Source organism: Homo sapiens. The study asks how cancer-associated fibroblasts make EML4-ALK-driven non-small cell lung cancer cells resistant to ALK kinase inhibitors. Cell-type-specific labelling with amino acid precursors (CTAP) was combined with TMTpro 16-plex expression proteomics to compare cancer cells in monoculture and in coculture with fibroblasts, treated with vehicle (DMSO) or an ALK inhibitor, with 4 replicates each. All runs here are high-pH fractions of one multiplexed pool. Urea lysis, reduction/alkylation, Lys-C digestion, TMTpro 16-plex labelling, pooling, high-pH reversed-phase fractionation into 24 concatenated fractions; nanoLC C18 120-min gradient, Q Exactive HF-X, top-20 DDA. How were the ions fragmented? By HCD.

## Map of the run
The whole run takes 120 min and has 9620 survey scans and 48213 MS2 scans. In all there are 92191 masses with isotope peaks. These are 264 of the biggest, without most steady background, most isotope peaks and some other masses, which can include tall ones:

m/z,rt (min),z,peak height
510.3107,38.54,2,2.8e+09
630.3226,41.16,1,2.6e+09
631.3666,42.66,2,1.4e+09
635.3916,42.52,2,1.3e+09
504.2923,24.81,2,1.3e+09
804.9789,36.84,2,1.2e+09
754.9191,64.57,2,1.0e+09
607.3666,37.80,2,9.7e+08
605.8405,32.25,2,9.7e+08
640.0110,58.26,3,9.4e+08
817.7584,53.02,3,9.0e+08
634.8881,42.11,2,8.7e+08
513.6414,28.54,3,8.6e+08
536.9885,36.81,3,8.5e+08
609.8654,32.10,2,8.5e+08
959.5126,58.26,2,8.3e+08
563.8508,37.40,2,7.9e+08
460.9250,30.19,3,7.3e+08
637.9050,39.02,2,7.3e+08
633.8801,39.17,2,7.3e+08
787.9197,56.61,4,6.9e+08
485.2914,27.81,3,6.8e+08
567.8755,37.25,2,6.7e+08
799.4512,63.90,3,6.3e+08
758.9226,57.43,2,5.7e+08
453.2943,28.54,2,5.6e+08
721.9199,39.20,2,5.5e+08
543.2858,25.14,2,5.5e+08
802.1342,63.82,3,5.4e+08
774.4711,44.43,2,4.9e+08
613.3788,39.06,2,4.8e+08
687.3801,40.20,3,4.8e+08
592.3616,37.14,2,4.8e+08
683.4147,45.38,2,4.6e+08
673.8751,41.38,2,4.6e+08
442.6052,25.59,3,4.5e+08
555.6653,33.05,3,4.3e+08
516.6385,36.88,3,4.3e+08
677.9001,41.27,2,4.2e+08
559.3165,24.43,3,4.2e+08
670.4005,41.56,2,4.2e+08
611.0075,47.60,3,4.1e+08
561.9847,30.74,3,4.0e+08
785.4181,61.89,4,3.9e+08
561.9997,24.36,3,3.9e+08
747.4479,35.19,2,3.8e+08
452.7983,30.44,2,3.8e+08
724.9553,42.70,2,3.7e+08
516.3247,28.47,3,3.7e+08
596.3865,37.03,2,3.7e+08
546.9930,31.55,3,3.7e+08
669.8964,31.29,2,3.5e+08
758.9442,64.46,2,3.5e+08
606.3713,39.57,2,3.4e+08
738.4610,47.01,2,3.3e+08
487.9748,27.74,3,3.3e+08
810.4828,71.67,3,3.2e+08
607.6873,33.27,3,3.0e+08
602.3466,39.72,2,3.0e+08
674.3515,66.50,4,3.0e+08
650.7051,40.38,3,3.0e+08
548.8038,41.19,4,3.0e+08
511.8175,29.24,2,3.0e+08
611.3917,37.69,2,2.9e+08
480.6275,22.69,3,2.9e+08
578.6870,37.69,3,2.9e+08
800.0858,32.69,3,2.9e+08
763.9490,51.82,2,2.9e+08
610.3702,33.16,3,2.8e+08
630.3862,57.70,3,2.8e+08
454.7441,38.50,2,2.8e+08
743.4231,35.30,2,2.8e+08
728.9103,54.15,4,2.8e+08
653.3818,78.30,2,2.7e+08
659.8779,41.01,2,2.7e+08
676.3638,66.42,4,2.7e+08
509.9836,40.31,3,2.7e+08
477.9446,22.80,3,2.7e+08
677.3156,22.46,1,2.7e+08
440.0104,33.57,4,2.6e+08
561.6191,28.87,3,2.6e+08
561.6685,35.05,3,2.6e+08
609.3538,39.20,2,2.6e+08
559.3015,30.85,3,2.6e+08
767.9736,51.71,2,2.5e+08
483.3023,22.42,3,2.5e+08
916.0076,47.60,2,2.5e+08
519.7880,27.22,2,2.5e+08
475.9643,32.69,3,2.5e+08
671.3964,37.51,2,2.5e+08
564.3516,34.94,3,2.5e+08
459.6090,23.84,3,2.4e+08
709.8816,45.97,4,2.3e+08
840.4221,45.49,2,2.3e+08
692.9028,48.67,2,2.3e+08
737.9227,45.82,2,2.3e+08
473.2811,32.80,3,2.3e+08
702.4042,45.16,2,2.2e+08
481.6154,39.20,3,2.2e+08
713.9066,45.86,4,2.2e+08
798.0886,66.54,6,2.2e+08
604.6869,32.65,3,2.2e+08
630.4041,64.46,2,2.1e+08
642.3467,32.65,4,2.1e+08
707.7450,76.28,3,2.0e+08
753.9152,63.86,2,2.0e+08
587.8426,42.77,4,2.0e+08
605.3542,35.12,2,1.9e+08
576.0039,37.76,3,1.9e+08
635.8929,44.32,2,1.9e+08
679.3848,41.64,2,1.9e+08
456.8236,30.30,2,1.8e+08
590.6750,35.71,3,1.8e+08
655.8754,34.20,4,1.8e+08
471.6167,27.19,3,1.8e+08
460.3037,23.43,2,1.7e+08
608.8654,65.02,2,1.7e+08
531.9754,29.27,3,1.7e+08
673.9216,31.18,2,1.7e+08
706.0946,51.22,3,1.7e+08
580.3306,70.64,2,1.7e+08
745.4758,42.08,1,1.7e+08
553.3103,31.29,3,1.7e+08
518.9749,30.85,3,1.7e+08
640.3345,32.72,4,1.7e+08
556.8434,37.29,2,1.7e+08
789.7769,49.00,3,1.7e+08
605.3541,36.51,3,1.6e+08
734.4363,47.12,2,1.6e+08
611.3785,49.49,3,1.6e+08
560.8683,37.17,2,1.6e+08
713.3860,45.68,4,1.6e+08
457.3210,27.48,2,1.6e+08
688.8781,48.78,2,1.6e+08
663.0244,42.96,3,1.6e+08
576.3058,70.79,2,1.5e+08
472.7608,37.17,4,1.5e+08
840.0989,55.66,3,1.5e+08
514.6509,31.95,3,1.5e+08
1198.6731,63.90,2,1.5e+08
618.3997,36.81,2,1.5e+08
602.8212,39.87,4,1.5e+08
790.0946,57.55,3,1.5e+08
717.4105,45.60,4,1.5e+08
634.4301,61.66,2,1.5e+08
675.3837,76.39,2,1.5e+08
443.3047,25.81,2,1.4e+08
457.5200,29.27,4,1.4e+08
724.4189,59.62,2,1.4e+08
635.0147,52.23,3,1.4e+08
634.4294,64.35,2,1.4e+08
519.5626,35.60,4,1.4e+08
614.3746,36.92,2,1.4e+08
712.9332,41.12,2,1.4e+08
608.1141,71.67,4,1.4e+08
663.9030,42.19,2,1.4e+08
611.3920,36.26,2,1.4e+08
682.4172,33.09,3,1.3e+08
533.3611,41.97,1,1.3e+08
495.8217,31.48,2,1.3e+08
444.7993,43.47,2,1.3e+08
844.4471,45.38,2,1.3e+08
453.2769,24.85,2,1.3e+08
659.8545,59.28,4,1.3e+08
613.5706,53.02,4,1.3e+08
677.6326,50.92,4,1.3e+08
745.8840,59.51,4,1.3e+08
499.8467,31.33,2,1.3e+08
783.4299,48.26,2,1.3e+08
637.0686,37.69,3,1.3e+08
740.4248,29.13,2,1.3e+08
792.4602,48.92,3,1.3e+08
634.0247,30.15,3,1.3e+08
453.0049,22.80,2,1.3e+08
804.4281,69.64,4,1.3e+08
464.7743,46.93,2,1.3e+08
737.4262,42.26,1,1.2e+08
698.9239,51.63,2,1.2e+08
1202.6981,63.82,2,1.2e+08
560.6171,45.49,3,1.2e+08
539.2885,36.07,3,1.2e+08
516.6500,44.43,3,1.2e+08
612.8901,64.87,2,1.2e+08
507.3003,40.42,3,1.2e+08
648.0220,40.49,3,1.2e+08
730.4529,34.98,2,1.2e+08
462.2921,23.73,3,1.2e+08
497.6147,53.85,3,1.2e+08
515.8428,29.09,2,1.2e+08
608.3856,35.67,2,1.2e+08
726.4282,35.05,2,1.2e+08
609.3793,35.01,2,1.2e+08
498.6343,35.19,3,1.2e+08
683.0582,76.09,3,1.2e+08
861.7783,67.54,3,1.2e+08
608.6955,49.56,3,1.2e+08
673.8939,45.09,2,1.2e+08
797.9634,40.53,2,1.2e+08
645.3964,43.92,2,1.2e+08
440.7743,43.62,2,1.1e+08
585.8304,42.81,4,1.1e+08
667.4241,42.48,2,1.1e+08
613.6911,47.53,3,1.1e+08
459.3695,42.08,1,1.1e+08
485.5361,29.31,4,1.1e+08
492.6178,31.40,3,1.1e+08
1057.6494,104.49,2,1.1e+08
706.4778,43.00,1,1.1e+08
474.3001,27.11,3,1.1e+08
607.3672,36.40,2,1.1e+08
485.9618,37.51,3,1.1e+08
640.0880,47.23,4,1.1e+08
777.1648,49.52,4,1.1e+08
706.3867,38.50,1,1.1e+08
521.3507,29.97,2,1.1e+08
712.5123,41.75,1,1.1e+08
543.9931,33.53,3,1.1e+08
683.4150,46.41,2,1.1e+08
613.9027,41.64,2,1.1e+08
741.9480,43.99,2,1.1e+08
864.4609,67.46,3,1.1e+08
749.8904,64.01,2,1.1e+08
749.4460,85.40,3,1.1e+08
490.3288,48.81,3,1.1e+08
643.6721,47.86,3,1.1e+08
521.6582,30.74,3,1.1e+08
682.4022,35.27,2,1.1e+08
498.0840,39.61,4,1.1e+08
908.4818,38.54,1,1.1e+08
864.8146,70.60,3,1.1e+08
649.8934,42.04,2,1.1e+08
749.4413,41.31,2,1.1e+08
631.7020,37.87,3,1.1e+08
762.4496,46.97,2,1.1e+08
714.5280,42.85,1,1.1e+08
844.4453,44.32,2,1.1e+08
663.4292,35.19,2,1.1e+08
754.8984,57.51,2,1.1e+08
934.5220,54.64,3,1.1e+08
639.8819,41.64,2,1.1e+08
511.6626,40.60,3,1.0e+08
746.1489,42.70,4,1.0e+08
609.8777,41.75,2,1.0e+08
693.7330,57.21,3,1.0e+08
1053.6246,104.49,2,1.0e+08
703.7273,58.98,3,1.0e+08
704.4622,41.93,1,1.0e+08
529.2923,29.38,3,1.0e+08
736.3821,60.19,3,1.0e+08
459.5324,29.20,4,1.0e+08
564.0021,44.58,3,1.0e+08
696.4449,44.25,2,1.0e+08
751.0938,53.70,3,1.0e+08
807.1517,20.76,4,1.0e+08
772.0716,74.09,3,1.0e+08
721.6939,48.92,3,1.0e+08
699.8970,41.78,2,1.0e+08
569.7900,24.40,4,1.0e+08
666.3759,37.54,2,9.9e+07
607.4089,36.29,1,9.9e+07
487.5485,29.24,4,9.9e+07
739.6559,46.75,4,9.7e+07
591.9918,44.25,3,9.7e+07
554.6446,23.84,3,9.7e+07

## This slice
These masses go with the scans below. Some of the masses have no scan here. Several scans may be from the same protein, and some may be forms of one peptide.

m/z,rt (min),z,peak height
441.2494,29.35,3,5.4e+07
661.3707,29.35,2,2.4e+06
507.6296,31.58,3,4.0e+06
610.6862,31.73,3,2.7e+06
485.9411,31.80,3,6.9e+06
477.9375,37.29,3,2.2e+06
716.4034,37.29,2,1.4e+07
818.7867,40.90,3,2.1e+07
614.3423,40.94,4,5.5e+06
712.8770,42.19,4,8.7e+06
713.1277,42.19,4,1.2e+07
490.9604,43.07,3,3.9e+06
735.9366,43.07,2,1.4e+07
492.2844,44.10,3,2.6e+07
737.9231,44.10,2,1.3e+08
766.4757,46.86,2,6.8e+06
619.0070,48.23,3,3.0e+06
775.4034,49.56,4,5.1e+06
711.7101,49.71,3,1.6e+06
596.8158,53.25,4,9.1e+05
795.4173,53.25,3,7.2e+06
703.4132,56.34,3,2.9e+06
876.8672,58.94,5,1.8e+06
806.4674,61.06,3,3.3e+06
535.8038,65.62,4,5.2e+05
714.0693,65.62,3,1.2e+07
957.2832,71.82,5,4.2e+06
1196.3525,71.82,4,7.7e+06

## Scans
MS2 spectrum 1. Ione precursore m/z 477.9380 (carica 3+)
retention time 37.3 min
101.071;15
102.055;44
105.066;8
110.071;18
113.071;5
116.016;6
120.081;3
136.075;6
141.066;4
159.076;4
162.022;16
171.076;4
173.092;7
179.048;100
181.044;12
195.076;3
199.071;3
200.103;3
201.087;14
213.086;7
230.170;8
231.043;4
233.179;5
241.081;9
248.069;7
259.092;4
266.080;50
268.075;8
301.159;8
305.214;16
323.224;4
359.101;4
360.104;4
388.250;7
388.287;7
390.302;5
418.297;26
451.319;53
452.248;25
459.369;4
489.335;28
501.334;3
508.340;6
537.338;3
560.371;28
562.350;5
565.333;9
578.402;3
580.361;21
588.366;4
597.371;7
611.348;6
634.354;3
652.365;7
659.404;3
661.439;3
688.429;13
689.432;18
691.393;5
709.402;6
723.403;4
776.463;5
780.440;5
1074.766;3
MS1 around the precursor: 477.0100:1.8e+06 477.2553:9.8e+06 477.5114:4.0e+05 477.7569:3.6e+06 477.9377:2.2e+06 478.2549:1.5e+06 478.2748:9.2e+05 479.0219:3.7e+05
Fragment ions:
451.319: y1
580.361: y2
709.402: y3
780.440: y4
452.248: b1
565.333: b2
652.365: b3
723.403: b4
562.350: y2-H2O
691.393: y3-H2O
501.334: b2-CH4SO
588.366: b3-CH4SO
634.354: b3-H2O
659.404: b4-CH4SO
537.338: a2
102.055: immonium E
305.214: whole tag
Call: [TMTpro]-M[Oxidation]LSAEEK[TMTpro] (prob. 99%)
Source protein: Hemoglobin fetal subunit beta (P02081, Bos taurus) (or a close relative), a common contaminant

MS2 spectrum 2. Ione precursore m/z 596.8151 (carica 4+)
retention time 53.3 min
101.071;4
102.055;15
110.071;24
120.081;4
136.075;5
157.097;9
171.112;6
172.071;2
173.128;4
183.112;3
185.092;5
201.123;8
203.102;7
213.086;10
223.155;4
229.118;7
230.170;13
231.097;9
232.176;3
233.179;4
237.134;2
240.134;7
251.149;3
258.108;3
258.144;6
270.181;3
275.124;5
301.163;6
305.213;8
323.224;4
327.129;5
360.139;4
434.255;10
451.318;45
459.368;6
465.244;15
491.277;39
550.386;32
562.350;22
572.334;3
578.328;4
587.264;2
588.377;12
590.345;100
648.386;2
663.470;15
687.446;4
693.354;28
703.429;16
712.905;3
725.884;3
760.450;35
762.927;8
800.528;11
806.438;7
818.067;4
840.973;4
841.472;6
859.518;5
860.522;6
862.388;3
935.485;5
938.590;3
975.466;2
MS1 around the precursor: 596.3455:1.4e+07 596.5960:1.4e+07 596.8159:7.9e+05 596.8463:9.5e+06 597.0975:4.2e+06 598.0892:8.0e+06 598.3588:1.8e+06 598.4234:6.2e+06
Fragment ions:
451.318: y1
588.377: y2
687.446: y3
465.244: b1
578.328: b2
693.354: b3
806.438: b4
935.485: b5
327.129: PDN internal
102.055: immonium E
110.071: immonium H
136.075: immonium Y
305.213: whole tag
Call: [TMTpro]-C[Carbamidomethyl]IDLEPDNATTYVHK[TMTpro] (prob. 99%)
Source protein: Mitochondrial import receptor subunit TOM70 (TOMM70, O94826)

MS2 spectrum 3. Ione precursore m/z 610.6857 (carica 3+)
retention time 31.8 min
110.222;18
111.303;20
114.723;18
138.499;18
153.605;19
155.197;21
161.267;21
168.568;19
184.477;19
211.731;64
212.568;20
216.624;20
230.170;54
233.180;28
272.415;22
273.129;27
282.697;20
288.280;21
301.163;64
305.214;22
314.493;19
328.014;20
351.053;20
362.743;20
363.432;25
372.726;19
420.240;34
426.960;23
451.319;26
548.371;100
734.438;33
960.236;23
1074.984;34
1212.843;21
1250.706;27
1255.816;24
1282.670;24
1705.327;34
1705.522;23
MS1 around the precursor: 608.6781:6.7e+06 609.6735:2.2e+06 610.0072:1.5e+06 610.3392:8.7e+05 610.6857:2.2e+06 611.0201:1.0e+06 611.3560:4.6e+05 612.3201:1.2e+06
Fragment ions:
451.319: y1
548.371: y2
734.438: y4
420.240: b1
1282.670: b6
305.214: whole tag
Call: [TMTpro]-DK[TMTpro]EDGEPK[TMTpro] (prob. 75%)
Source protein: Coiled-coil domain-containing protein 12 (CCDC12, Q8WUD4), if the peptide is right

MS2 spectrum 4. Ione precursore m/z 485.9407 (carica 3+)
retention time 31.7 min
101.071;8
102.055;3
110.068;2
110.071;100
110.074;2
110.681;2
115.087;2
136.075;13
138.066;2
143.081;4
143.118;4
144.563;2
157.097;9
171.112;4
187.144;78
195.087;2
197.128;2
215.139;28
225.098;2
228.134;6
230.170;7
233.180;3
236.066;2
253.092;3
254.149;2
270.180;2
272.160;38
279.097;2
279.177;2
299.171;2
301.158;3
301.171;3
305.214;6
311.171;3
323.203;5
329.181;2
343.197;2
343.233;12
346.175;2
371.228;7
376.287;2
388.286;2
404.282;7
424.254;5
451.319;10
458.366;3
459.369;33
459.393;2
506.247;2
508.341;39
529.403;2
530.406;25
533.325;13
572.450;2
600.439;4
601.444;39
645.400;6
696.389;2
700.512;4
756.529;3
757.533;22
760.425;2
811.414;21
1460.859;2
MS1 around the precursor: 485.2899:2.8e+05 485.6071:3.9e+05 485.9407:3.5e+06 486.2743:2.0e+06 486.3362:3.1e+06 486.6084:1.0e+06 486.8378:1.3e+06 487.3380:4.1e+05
Fragment ions:
451.319: y1
508.341: y2
645.400: y3
323.203: y3++
760.425: y4
404.282: b1
533.325: b2
696.389: b3
811.414: b4
376.287: a1
102.055: immonium E
110.071: immonium H
136.075: immonium Y
305.214: whole tag
Call: [TMTpro]-VEYDHGK[TMTpro] (prob. 99%)
Source protein: CD109 antigen (CD109, Q6YHK3)

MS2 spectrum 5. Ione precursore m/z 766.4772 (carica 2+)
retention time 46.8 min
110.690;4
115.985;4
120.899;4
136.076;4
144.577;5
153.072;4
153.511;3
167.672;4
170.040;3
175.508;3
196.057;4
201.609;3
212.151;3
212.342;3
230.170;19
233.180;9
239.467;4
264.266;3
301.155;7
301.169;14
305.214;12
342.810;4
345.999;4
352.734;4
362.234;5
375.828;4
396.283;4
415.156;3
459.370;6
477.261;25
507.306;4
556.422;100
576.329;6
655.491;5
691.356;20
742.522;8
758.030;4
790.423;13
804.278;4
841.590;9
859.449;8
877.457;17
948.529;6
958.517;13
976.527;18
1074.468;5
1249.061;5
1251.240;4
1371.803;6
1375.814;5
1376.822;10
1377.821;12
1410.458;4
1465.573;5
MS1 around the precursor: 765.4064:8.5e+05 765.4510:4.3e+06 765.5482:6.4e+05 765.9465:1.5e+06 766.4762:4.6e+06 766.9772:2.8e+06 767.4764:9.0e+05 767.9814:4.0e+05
Fragment ions: none made
Call: no peptide assigned

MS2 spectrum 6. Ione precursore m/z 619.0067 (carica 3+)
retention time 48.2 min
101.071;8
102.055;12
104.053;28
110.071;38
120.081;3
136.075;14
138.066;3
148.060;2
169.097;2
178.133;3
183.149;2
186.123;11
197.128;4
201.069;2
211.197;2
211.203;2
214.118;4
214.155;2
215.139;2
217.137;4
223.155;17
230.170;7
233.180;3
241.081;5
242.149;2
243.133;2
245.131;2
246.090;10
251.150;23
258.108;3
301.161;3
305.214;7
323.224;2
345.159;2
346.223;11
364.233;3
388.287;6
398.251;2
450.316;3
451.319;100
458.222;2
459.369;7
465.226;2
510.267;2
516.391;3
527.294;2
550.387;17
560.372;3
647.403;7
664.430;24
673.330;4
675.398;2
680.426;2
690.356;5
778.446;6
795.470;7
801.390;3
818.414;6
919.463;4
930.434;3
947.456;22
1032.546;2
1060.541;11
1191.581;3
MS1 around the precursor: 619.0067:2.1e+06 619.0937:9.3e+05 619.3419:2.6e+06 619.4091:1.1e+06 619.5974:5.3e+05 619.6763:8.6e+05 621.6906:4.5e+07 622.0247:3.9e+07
Fragment ions:
451.319: y1
550.387: y2
664.430: y3
795.470: y4
242.149: b2
398.251: b3
527.294: b4
690.356: b5
818.414: b6
947.456: b7
1060.541: b8
1191.581: b9
647.403: y3-NH3
778.446: y4-NH3
510.267: b4-NH3
673.330: b5-NH3
801.390: b6-NH3
930.434: b7-NH3
465.226: b7-H2O++
101.071: a1
214.155: a2
919.463: a7
1032.546: a8
186.123: NV-CO internal
214.118: NV internal
215.139: EL-CO internal
217.137: LM-CO internal
243.133: EL internal
245.131: LM internal
246.090: MN internal
258.108: QE internal
345.159: MNV internal
102.055: immonium E
104.053: immonium M
136.075: immonium Y
305.214: whole tag
Call: QLREYQELMNVK[TMTpro] (prob. 99%)
Source protein: Keratin, type II cytoskeletal 8 (KRT8, P05787) (or a close relative)

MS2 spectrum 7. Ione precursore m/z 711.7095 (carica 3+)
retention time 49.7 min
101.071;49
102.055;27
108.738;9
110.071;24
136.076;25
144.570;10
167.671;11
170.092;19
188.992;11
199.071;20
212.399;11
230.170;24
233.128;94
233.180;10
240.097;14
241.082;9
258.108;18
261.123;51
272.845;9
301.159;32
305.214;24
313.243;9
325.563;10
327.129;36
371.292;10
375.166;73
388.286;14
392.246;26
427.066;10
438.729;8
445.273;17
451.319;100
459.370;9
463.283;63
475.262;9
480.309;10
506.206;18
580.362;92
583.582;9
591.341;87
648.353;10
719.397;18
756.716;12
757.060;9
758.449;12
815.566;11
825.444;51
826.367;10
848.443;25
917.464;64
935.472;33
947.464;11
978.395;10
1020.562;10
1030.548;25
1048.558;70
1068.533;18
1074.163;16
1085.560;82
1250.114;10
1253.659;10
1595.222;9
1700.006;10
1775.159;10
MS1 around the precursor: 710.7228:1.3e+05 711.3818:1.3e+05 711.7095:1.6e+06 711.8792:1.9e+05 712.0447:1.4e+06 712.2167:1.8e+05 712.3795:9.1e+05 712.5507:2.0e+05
Fragment ions:
451.319: y1
580.362: y2
825.444: y4
1085.560: y6
392.246: b1
463.283: b2
591.341: b3
719.397: b4
848.443: b5
935.472: b6
1048.558: b7
1068.533: y6-NH3
445.273: b2-H2O
917.464: b6-H2O
1030.548: b7-H2O
1020.562: a7
233.128: PY-CO internal
240.097: QE-H2O internal
258.108: QE internal
261.123: PY internal
375.166: PYN internal
506.206: PYNM internal
101.071: immonium Q
102.055: immonium E
136.076: immonium Y
305.214: whole tag
Call: [TMTpro]-SAQQESLPYNMEK[TMTpro] (prob. 99%)
Source protein: Transport and Golgi organization protein 1 homolog (MIA3, Q5JRA6)

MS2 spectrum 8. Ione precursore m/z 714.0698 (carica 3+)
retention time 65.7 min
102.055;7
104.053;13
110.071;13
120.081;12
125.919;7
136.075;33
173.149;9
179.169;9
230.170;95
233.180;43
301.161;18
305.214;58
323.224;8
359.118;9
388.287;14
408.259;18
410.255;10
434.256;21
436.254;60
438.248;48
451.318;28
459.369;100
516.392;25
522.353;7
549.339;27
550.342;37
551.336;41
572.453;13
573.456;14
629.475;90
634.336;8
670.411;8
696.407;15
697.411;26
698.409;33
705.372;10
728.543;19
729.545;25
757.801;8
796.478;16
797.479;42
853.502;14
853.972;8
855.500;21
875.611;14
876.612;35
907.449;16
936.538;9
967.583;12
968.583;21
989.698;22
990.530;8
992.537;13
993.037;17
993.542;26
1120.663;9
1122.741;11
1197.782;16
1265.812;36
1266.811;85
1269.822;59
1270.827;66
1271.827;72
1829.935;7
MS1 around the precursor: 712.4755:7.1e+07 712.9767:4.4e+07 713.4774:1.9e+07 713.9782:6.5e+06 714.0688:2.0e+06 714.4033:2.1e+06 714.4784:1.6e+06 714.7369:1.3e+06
Fragment ions:
451.318: y1
936.538: y5
1120.663: y7
853.972: y13++
434.256: b1
634.336: b3
705.372: b4
907.449: b6
102.055: immonium E
104.053: immonium M
305.214: whole tag
Call: [TMTpro]-EAEAMALLAEAERK[TMTpro] (prob. 90%)
Source protein: Alpha-soluble NSF attachment protein (NAPA, P54920)

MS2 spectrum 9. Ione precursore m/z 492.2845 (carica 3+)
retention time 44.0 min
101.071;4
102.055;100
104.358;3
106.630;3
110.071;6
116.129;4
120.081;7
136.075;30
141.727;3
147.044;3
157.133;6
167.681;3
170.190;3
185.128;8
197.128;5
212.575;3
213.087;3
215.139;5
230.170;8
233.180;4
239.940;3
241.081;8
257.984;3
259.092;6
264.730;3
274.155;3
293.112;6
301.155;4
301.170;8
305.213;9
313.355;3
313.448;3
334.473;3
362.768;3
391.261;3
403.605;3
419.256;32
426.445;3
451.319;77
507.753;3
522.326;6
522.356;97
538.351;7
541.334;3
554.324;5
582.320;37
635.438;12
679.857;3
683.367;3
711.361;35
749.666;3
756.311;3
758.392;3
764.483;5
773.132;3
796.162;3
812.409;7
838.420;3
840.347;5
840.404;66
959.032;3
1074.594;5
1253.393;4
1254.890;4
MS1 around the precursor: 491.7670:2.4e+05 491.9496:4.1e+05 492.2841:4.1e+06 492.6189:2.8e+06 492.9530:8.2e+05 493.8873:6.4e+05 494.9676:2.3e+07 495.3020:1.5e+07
Fragment ions:
451.319: y1
522.356: y2
635.438: y3
764.483: y4
419.256: b1
582.320: b2
711.361: b3
840.404: b4
391.261: a1
554.324: a2
683.367: a3
812.409: a4
157.133: IA-CO internal
185.128: IA internal
241.081: EE-H2O internal
259.092: EE internal
293.112: YE internal
102.055: immonium E
136.075: immonium Y
305.213: whole tag
Call: [TMTpro]-NYEEIAK[TMTpro] (prob. 99%)
Source protein: Transmembrane emp24 domain-containing protein 10 (TMED10, P49755)

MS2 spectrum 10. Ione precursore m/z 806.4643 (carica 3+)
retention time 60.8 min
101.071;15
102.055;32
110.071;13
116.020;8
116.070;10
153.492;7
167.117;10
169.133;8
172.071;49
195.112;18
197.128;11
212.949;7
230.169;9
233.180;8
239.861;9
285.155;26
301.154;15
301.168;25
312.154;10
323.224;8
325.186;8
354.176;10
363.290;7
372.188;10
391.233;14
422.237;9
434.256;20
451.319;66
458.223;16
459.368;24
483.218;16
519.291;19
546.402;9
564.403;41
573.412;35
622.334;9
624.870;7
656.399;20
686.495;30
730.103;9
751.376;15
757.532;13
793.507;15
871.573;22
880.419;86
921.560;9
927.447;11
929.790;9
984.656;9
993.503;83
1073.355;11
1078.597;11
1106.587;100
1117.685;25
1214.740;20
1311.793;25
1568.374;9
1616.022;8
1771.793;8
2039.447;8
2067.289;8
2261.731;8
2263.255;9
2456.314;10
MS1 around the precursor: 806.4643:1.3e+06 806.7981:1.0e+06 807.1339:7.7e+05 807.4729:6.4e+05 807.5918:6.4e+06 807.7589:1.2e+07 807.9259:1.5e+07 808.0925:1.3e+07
Fragment ions:
451.319: y1
564.403: y2
793.507: y4
921.560: y5
1117.685: y7
1214.740: y8
1311.793: y9
656.399: y9++
434.256: b1
622.334: b3
751.376: b4
880.419: b5
993.503: b6
1106.587: b7
1078.597: a7
167.117: PP-CO internal
169.133: PV-CO internal
195.112: PP internal
197.128: PV internal
325.186: PVQ internal
391.233: PPPV internal
422.237: PPVQ internal
519.291: PPPVQ internal
101.071: immonium Q
102.055: immonium E
Call: [TMTpro]-ETSEELLPPPVQTQIK[TMTpro] (prob. 99%)
Source protein: NADH dehydrogenase [ubiquinone] 1 alpha subcomplex assembly factor 2 (NDUFAF2, Q8N183)

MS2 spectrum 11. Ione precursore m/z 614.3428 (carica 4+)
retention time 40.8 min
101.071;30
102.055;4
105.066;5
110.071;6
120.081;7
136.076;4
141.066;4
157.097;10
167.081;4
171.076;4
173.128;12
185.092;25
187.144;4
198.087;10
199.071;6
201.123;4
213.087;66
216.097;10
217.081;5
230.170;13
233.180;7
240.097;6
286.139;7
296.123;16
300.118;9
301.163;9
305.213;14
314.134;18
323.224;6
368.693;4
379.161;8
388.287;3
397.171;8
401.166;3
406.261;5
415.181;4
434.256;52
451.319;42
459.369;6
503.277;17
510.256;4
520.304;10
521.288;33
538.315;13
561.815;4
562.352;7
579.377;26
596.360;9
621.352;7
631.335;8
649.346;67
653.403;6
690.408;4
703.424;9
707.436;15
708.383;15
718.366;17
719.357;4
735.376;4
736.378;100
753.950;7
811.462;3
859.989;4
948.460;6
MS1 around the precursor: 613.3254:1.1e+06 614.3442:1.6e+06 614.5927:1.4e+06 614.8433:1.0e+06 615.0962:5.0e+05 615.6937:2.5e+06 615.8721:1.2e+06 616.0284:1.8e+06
Fragment ions:
451.319: y1
579.377: y2
707.436: y3
596.360: y7++
703.424: y9++
753.950: y10++
811.462: y11++
859.989: y12++
434.256: b1
521.288: b2
649.346: b3
736.378: b4
948.460: b6
562.352: y2-NH3
690.408: y3-NH3
503.277: b2-H2O
631.335: b3-H2O
718.366: b4-H2O
719.357: b4-NH3
406.261: a1
621.352: a3
708.383: a4
157.097: SP-CO internal
167.081: SP-H2O internal
173.128: TV-CO internal
185.092: SP internal
198.087: SQ-H2O internal
199.071: DT-H2O internal
201.123: TV internal
213.087: PD internal
216.097: SQ internal
217.081: DT internal
296.123: PDT-H2O internal
300.118: SPD internal
314.134: PDT internal
401.166: SPDT internal
415.181: PDTT internal
101.071: immonium Q
102.055: immonium E
305.213: whole tag
Call: [TMTpro]-ESQSPDTTIQRTVQQK[TMTpro] (prob. 99%)
Source protein: Transportin-1 (TNPO1, Q92973)

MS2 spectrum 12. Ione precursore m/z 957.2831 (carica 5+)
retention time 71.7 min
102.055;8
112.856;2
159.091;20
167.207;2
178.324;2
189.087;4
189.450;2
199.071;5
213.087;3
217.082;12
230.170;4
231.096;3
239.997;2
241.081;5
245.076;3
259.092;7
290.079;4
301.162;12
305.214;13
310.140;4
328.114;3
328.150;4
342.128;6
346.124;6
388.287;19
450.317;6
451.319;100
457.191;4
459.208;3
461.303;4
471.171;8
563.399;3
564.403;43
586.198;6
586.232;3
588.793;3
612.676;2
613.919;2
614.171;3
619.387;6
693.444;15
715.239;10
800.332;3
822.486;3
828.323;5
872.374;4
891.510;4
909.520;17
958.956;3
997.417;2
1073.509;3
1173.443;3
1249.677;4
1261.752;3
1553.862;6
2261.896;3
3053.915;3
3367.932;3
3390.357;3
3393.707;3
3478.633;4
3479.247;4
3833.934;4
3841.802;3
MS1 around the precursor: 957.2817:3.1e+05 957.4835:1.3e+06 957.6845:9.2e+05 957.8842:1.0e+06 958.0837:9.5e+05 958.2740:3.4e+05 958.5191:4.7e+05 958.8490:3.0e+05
Fragment ions:
451.319: y1
564.403: y2
693.444: y3
822.486: y4
909.520: y5
1261.752: b8
1553.862: b10
891.510: y5-H2O
189.087: SE-CO internal
199.071: SE-H2O internal
213.087: PD internal
217.082: SE internal
231.096: TE internal
241.081: EE-H2O internal
245.076: DE internal
259.092: EE internal
290.079: EC[Carbamidomethyl] internal
310.140: EPT-H2O internal
328.114: SEE-H2O internal
328.150: EPT internal
342.128: PDE internal
346.124: SEE internal
457.191: EPTE internal
459.208: EISE internal
471.171: PDEE internal
586.198: PDEED internal
586.232: PTEEE internal
619.387: WK[TMTpro] internal
715.239: PDEEDE internal
102.055: immonium E
159.091: immonium W
305.214: whole tag
Call: [TMTpro]-RFEIINAIYEPTEEEC[Carbamidomethyl]EWK[TMTpro]PDEEDEISEELK[TMTpro] (prob. 60%)
Source protein: Nucleosome assembly protein 1-like 1 (NAP1L1, P55209), if the peptide is right

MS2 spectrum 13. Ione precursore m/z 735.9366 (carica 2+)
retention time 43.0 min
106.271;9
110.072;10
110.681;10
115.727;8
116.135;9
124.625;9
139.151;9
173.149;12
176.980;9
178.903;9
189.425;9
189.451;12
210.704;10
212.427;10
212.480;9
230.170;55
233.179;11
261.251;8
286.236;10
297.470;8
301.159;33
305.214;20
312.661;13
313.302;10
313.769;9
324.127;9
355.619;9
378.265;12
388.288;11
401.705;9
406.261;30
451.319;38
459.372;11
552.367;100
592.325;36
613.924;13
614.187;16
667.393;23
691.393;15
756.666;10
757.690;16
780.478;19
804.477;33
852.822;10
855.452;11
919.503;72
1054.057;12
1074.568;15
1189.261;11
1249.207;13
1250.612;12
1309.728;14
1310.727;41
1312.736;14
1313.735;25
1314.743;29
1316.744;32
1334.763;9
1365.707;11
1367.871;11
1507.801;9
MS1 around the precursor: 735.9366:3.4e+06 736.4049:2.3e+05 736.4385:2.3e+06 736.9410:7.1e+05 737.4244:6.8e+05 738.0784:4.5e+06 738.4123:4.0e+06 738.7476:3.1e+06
Fragment ions:
451.319: y1
552.367: y2
667.393: y3
780.478: y4
406.261: b1
592.325: b3
691.393: b4
804.477: b5
919.503: b6
378.265: a1
305.214: whole tag
Call: [TMTpro]-TGEVLDTK[TMTpro] (prob. 99%)
Source protein: Protein FAM3C (FAM3C, Q92520)

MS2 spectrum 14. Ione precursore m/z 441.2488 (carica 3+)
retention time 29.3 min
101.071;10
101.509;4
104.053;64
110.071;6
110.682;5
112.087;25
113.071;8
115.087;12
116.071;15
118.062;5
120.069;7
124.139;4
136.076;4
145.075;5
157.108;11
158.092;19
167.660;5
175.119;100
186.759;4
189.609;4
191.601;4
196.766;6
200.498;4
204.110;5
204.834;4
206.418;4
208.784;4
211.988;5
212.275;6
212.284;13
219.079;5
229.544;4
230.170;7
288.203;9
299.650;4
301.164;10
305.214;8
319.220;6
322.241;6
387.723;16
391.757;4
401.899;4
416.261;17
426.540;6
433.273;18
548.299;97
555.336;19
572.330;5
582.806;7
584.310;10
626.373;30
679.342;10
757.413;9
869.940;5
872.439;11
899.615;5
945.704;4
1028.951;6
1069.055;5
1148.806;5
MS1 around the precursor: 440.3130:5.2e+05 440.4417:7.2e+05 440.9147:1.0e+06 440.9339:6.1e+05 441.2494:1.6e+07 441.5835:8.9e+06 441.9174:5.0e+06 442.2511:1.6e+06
Fragment ions:
175.119: y1
288.203: y2
416.261: y3
387.723: y6++
433.273: b1
548.299: b2
679.342: b3
157.108: y1-H2O
158.092: y1-NH3
555.336: y4-NH3
626.373: y5-NH3
757.413: y6-NH3
872.439: y7-NH3
101.071: immonium Q
104.053: immonium M
112.087: immonium R-NH3
305.214: whole tag
Call: [TMTpro]-QDMARQLR (prob. 99%)
Source protein: Keratin, type II cytoskeletal 8 (KRT8, P05787) (or a close relative)

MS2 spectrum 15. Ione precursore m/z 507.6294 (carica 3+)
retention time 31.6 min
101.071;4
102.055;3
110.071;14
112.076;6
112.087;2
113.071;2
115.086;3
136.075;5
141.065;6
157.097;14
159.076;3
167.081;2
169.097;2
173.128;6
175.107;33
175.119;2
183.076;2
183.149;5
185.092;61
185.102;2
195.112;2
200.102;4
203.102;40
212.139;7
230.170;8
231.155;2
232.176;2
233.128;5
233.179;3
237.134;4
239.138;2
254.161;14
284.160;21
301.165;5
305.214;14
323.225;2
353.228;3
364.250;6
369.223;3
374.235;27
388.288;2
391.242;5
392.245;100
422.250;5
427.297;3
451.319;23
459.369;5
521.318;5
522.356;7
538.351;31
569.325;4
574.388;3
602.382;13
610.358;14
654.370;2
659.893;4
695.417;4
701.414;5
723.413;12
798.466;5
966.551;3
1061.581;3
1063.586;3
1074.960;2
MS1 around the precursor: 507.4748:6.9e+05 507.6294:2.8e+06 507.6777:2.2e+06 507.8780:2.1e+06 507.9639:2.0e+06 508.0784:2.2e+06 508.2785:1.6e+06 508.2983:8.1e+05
Fragment ions:
451.319: y1
538.351: y2
701.414: y3
798.466: y4
966.551: y6
610.358: y8++
659.893: y9++
203.102: b2
723.413: b7
185.092: b2-H2O
284.160: b3-H2O
175.107: a2
695.417: a7
169.097: PA internal
254.161: PR internal
353.228: VPR internal
422.250: PRPA internal
112.087: immonium R-NH3
136.075: immonium Y
305.214: whole tag
Call: TTVPRPAPYSK[TMTpro] (prob. 99%)
Source protein: Rab3 GTPase-activating protein catalytic subunit (RAB3GAP1, Q15042)

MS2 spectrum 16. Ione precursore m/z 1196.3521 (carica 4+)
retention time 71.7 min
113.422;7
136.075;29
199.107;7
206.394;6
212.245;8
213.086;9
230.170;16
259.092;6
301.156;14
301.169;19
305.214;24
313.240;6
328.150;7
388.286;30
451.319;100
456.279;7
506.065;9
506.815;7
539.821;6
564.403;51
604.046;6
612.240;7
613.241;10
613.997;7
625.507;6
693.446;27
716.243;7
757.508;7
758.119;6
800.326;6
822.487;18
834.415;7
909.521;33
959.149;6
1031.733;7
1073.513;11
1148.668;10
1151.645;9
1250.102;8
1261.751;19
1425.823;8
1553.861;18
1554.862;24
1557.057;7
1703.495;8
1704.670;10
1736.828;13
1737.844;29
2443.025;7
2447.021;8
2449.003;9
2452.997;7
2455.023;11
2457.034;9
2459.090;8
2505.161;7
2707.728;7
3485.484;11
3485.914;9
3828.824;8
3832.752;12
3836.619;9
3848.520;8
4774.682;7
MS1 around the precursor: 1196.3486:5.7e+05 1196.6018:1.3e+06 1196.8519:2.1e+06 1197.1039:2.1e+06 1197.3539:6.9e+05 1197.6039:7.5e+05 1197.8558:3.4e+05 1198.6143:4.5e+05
Fragment ions:
451.319: y1
564.403: y2
693.446: y3
822.487: y4
909.521: y5
1151.645: y7
1736.828: y12
1148.668: b7
1261.751: b8
1553.861: b10
328.150: EPT internal
136.075: immonium Y
305.214: whole tag
1554.862: b10 isotope
Call: [TMTpro]-RFEIINAIYEPTEEEC[Carbamidomethyl]EWK[TMTpro]PDEEDEISEELK[TMTpro] (prob. 90%)
Source protein: Nucleosome assembly protein 1-like 1 (NAP1L1, P55209)

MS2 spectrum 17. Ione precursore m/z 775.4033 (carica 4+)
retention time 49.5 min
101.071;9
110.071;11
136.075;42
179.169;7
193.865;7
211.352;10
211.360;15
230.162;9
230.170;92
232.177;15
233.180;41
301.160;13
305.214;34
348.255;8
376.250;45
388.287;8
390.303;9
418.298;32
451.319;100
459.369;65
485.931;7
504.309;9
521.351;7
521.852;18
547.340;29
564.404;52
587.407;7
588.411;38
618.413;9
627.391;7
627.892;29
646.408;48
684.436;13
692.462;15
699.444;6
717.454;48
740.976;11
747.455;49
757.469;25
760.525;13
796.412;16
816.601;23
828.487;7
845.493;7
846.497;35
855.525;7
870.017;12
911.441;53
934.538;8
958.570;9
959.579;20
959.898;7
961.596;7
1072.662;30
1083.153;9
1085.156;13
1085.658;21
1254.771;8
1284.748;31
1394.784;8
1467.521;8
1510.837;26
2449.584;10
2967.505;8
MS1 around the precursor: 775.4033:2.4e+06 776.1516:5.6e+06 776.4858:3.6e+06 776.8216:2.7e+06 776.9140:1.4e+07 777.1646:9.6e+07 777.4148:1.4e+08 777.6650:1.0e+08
Fragment ions:
451.319: y1
564.404: y2
692.462: y3
855.525: y4
376.250: b1
504.309: b2
796.412: b4
911.441: b5
348.255: a1
101.071: immonium Q
136.075: immonium Y
305.214: whole tag
Call: [TMTpro]-AQYEDIANRSRAEAESM[Oxidation]YQIK[TMTpro] with an M+1 precursor (prob. 90%)
Source protein: Keratin, type II cytoskeletal 8 (KRT8, P05787) (or a close relative)

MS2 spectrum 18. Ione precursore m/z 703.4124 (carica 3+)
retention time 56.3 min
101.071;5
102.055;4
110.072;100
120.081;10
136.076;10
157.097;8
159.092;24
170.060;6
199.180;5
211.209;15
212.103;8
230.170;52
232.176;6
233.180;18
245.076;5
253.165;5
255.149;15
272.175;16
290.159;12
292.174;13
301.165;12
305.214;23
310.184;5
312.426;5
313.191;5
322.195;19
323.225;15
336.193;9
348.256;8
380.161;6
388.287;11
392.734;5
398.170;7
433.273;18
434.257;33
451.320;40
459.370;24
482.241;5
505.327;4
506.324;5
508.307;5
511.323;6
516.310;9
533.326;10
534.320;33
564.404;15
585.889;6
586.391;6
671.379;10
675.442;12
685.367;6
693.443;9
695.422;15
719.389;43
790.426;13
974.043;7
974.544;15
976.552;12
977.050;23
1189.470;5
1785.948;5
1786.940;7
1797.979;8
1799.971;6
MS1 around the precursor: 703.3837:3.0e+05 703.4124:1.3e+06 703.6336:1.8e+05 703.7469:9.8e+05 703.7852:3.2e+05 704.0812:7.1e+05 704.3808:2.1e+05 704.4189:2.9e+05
Fragment ions:
451.320: y1
564.404: y2
693.443: y3
695.422: y9++
434.257: b1
533.326: b2
719.389: b4
790.426: b5
675.442: y3-H2O
516.310: y6-H2O++
505.327: a2
102.055: immonium E
305.214: whole tag
Call: [TMTpro]-EVADAIRLNEELK[TMTpro] (prob. 99%)
Source protein: 45 kDa calcium-binding protein (SDF4, Q9BRK5)

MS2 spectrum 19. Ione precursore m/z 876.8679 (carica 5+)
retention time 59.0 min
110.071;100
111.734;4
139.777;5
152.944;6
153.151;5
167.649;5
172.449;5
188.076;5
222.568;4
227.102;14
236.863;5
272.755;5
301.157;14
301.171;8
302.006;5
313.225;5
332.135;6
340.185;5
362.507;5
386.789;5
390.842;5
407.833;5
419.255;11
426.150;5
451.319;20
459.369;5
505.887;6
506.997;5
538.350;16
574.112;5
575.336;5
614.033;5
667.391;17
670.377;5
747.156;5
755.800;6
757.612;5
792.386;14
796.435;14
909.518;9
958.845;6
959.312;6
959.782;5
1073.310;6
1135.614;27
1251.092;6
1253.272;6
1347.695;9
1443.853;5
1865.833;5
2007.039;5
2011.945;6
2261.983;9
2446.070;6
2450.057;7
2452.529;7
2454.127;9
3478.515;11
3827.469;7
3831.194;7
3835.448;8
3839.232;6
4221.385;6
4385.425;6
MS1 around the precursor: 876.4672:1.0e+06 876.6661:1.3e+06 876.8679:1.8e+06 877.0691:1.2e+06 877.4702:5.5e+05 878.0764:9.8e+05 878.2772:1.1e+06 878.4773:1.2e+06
Fragment ions:
451.319: y1
538.350: y2
667.391: y3
796.435: y4
909.518: y5
1135.614: y7
1347.695: y9
419.255: b1
340.185: PEI internal
110.071: immonium H
Call: [TMTpro]-NPGNQGRQFDVNLQVPDRAVLGTIHPDPEIEESK[TMTpro] with an M+2 precursor (prob. 55%)
Source protein: Transport and Golgi organization protein 1 homolog (MIA3, Q5JRA6), if the peptide is right

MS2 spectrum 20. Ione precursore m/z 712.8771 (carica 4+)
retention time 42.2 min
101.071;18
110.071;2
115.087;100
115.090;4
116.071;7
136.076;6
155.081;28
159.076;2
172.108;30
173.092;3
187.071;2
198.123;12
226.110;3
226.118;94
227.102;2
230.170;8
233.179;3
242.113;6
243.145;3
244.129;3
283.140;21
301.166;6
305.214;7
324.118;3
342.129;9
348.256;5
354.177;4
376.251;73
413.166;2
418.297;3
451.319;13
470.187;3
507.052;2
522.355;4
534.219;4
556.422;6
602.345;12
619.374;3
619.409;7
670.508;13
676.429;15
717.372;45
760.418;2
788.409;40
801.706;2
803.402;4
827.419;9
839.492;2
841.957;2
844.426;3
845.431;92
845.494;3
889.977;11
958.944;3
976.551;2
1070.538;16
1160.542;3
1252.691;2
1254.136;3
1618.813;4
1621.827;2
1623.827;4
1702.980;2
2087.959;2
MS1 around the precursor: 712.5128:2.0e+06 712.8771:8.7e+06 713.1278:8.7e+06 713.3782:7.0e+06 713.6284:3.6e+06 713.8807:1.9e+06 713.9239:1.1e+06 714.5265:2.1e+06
Fragment ions:
451.319: y1
522.355: y2
619.409: y3
676.429: y4
839.492: y5
976.551: y6
889.977: y13++
376.251: b1
602.345: b3
717.372: b4
788.409: b5
845.431: b6
1070.538: b8
760.418: y10-H2O++
827.419: b6-H2O
348.256: a1
155.081: GP internal
159.076: DA-CO internal
187.071: DA internal
198.123: PQ-CO internal
226.118: PQ internal
227.102: PE internal
242.113: PGS internal
283.140: GPQ internal
324.118: PED-H2O internal
342.129: PED internal
354.177: AGPQ internal
413.166: PEDA internal
470.187: PEDAG internal
534.219: PGSYE internal
101.071: immonium Q
110.071: immonium H
136.076: immonium Y
305.214: whole tag
Call: [TMTpro]-APEDAGPQPGSYEIRHYGPAK[TMTpro] (prob. 99%)
Source protein: Heme-binding protein 2 (HEBP2, Q9Y5Z4)

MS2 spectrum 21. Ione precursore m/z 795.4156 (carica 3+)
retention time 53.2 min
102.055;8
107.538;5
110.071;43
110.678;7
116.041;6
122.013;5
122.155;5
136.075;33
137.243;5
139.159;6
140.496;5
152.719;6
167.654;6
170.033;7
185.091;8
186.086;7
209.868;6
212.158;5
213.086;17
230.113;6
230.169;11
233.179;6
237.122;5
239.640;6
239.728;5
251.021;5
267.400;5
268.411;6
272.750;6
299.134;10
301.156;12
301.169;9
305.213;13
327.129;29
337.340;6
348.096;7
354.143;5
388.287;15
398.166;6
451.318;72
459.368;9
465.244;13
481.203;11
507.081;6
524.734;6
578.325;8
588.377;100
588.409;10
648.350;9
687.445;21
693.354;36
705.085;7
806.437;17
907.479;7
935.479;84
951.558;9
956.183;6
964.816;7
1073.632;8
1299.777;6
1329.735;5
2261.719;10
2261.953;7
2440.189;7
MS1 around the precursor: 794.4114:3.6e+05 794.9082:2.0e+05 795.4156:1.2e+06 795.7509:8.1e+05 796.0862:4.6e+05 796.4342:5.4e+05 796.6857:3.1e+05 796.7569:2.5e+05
Same neutral mass as scan 2, at another charge and at about the same time. Shared peaks include that scan's b1, b2, b3, b4, b5, y1, y2 and y3.
Fragment ions:
451.318: y1
588.377: y2
687.445: y3
951.558: y5
465.244: b1
578.325: b2
693.354: b3
806.437: b4
935.479: b5
907.479: a5
185.091: PD-CO internal
186.086: NA internal
213.086: PD internal
327.129: PDN internal
398.166: PDNA internal
102.055: immonium E
110.071: immonium H
136.075: immonium Y
305.213: whole tag
Call: [TMTpro]-C[Carbamidomethyl]IDLEPDNATTYVHK[TMTpro] (prob. 99%)
Source protein: Mitochondrial import receptor subunit TOM70 (TOMM70, O94826)

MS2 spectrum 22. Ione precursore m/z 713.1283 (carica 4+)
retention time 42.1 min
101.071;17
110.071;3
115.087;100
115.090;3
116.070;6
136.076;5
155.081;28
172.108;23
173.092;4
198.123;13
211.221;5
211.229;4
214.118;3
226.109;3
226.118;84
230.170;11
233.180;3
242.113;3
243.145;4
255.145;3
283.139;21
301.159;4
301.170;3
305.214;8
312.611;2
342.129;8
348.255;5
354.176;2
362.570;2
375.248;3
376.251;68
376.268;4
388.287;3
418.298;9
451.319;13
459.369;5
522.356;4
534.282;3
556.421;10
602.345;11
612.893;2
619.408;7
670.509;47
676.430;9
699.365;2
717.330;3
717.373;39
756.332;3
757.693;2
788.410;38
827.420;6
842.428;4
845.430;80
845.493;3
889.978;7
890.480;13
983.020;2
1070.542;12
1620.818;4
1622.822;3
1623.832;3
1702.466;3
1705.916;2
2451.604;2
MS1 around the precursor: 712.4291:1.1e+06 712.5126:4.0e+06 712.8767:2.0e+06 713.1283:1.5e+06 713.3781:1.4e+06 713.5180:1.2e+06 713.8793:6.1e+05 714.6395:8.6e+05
Fragment ions:
451.319: y1
522.356: y2
619.408: y3
676.430: y4
889.978: y13++
376.251: b1
602.345: b3
717.373: b4
788.410: b5
845.430: b6
1070.542: b8
699.365: b4-H2O
827.420: b6-H2O
348.255: a1
226.118: AGP internal
242.113: PGS internal
283.139: GPQ internal
342.129: PED internal
354.176: AGPQ internal
101.071: immonium Q
110.071: immonium H
136.076: immonium Y
305.214: whole tag
890.480: y13++ isotope
Call: [TMTpro]-APEDAGPQPGSYEIRHYGPAK[TMTpro] with an M+1 precursor (prob. 99%)
Source protein: Heme-binding protein 2 (HEBP2, Q9Y5Z4)

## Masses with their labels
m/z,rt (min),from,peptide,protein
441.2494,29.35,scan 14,[TMTpro]-QDMARQLR,KRT8 (or a close relative)
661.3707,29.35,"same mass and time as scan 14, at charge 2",[TMTpro]-QDMARQLR,KRT8 (or a close relative)
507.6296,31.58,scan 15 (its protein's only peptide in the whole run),TTVPRPAPYSK[TMTpro],RAB3GAP1 (rests on one peptide)
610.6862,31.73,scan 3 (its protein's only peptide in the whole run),[TMTpro]-DK[TMTpro]EDGEPK[TMTpro] (uncertain),"CCDC12, if the peptide is right (rests on one peptide)"
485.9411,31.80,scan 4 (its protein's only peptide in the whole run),[TMTpro]-VEYDHGK[TMTpro],CD109 (rests on one peptide)
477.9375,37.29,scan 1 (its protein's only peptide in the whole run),[TMTpro]-M[Oxidation]LSAEEK[TMTpro],"Hemoglobin fetal subunit beta (P02081) of Bos taurus (or a close relative), a contaminant (rests on one peptide)"
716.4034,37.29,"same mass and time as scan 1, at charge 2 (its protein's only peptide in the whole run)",[TMTpro]-M[Oxidation]LSAEEK[TMTpro],"Hemoglobin fetal subunit beta (P02081) of Bos taurus (or a close relative), a contaminant (rests on one peptide)"
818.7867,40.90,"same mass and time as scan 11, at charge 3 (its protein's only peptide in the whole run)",[TMTpro]-ESQSPDTTIQRTVQQK[TMTpro],TNPO1 (rests on one peptide)
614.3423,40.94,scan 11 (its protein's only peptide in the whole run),[TMTpro]-ESQSPDTTIQRTVQQK[TMTpro],TNPO1 (rests on one peptide)
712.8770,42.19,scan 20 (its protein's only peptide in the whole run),[TMTpro]-APEDAGPQPGSYEIRHYGPAK[TMTpro],HEBP2 (rests on one peptide)
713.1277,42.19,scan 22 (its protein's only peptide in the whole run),[TMTpro]-APEDAGPQPGSYEIRHYGPAK[TMTpro] with an M+1 precursor,HEBP2 (rests on one peptide)
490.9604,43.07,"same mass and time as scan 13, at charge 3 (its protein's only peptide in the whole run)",[TMTpro]-TGEVLDTK[TMTpro],FAM3C (rests on one peptide)
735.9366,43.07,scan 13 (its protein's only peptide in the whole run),[TMTpro]-TGEVLDTK[TMTpro],FAM3C (rests on one peptide)
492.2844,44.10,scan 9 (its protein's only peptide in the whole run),[TMTpro]-NYEEIAK[TMTpro],TMED10 (rests on one peptide)
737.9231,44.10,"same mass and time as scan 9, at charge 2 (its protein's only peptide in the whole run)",[TMTpro]-NYEEIAK[TMTpro],TMED10 (rests on one peptide)
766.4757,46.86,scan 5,unknown,-
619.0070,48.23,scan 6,QLREYQELMNVK[TMTpro],KRT8 (or a close relative)
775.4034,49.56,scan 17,[TMTpro]-AQYEDIANRSRAEAESM[Oxidation]YQIK[TMTpro] with an M+1 precursor,KRT8 (or a close relative)
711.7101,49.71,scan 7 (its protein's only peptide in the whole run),[TMTpro]-SAQQESLPYNMEK[TMTpro],MIA3 (rests on one peptide)
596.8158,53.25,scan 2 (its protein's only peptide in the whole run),[TMTpro]-C[Carbamidomethyl]IDLEPDNATTYVHK[TMTpro],TOMM70 (rests on one peptide)
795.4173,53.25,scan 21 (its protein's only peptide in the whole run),[TMTpro]-C[Carbamidomethyl]IDLEPDNATTYVHK[TMTpro],TOMM70 (rests on one peptide)
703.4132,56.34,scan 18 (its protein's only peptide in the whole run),[TMTpro]-EVADAIRLNEELK[TMTpro],SDF4 (rests on one peptide)
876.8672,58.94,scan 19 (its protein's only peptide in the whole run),[TMTpro]-NPGNQGRQFDVNLQVPDRAVLGTIHPDPEIEESK[TMTpro] with an M+2 precursor (uncertain),"MIA3, if the peptide is right (rests on one peptide)"
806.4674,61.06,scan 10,[TMTpro]-ETSEELLPPPVQTQIK[TMTpro],NDUFAF2
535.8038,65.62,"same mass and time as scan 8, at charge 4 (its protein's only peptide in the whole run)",[TMTpro]-EAEAMALLAEAERK[TMTpro],NAPA (rests on one peptide)
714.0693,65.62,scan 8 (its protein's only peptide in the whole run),[TMTpro]-EAEAMALLAEAERK[TMTpro],NAPA (rests on one peptide)
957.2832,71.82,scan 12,[TMTpro]-RFEIINAIYEPTEEEC[Carbamidomethyl]EWK[TMTpro]PDEEDEISEELK[TMTpro] (uncertain),"NAP1L1, if the peptide is right"
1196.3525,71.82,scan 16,[TMTpro]-RFEIINAIYEPTEEEC[Carbamidomethyl]EWK[TMTpro]PDEEDEISEELK[TMTpro],NAP1L1

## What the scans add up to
- Scans 6, 14 and 17: 3 peptides of Keratin, type II cytoskeletal 8 (KRT8, P05787). These scans cover residues 265-285 and 365-381 of its 483 residues. 1 of the peptides could also come from a close relative.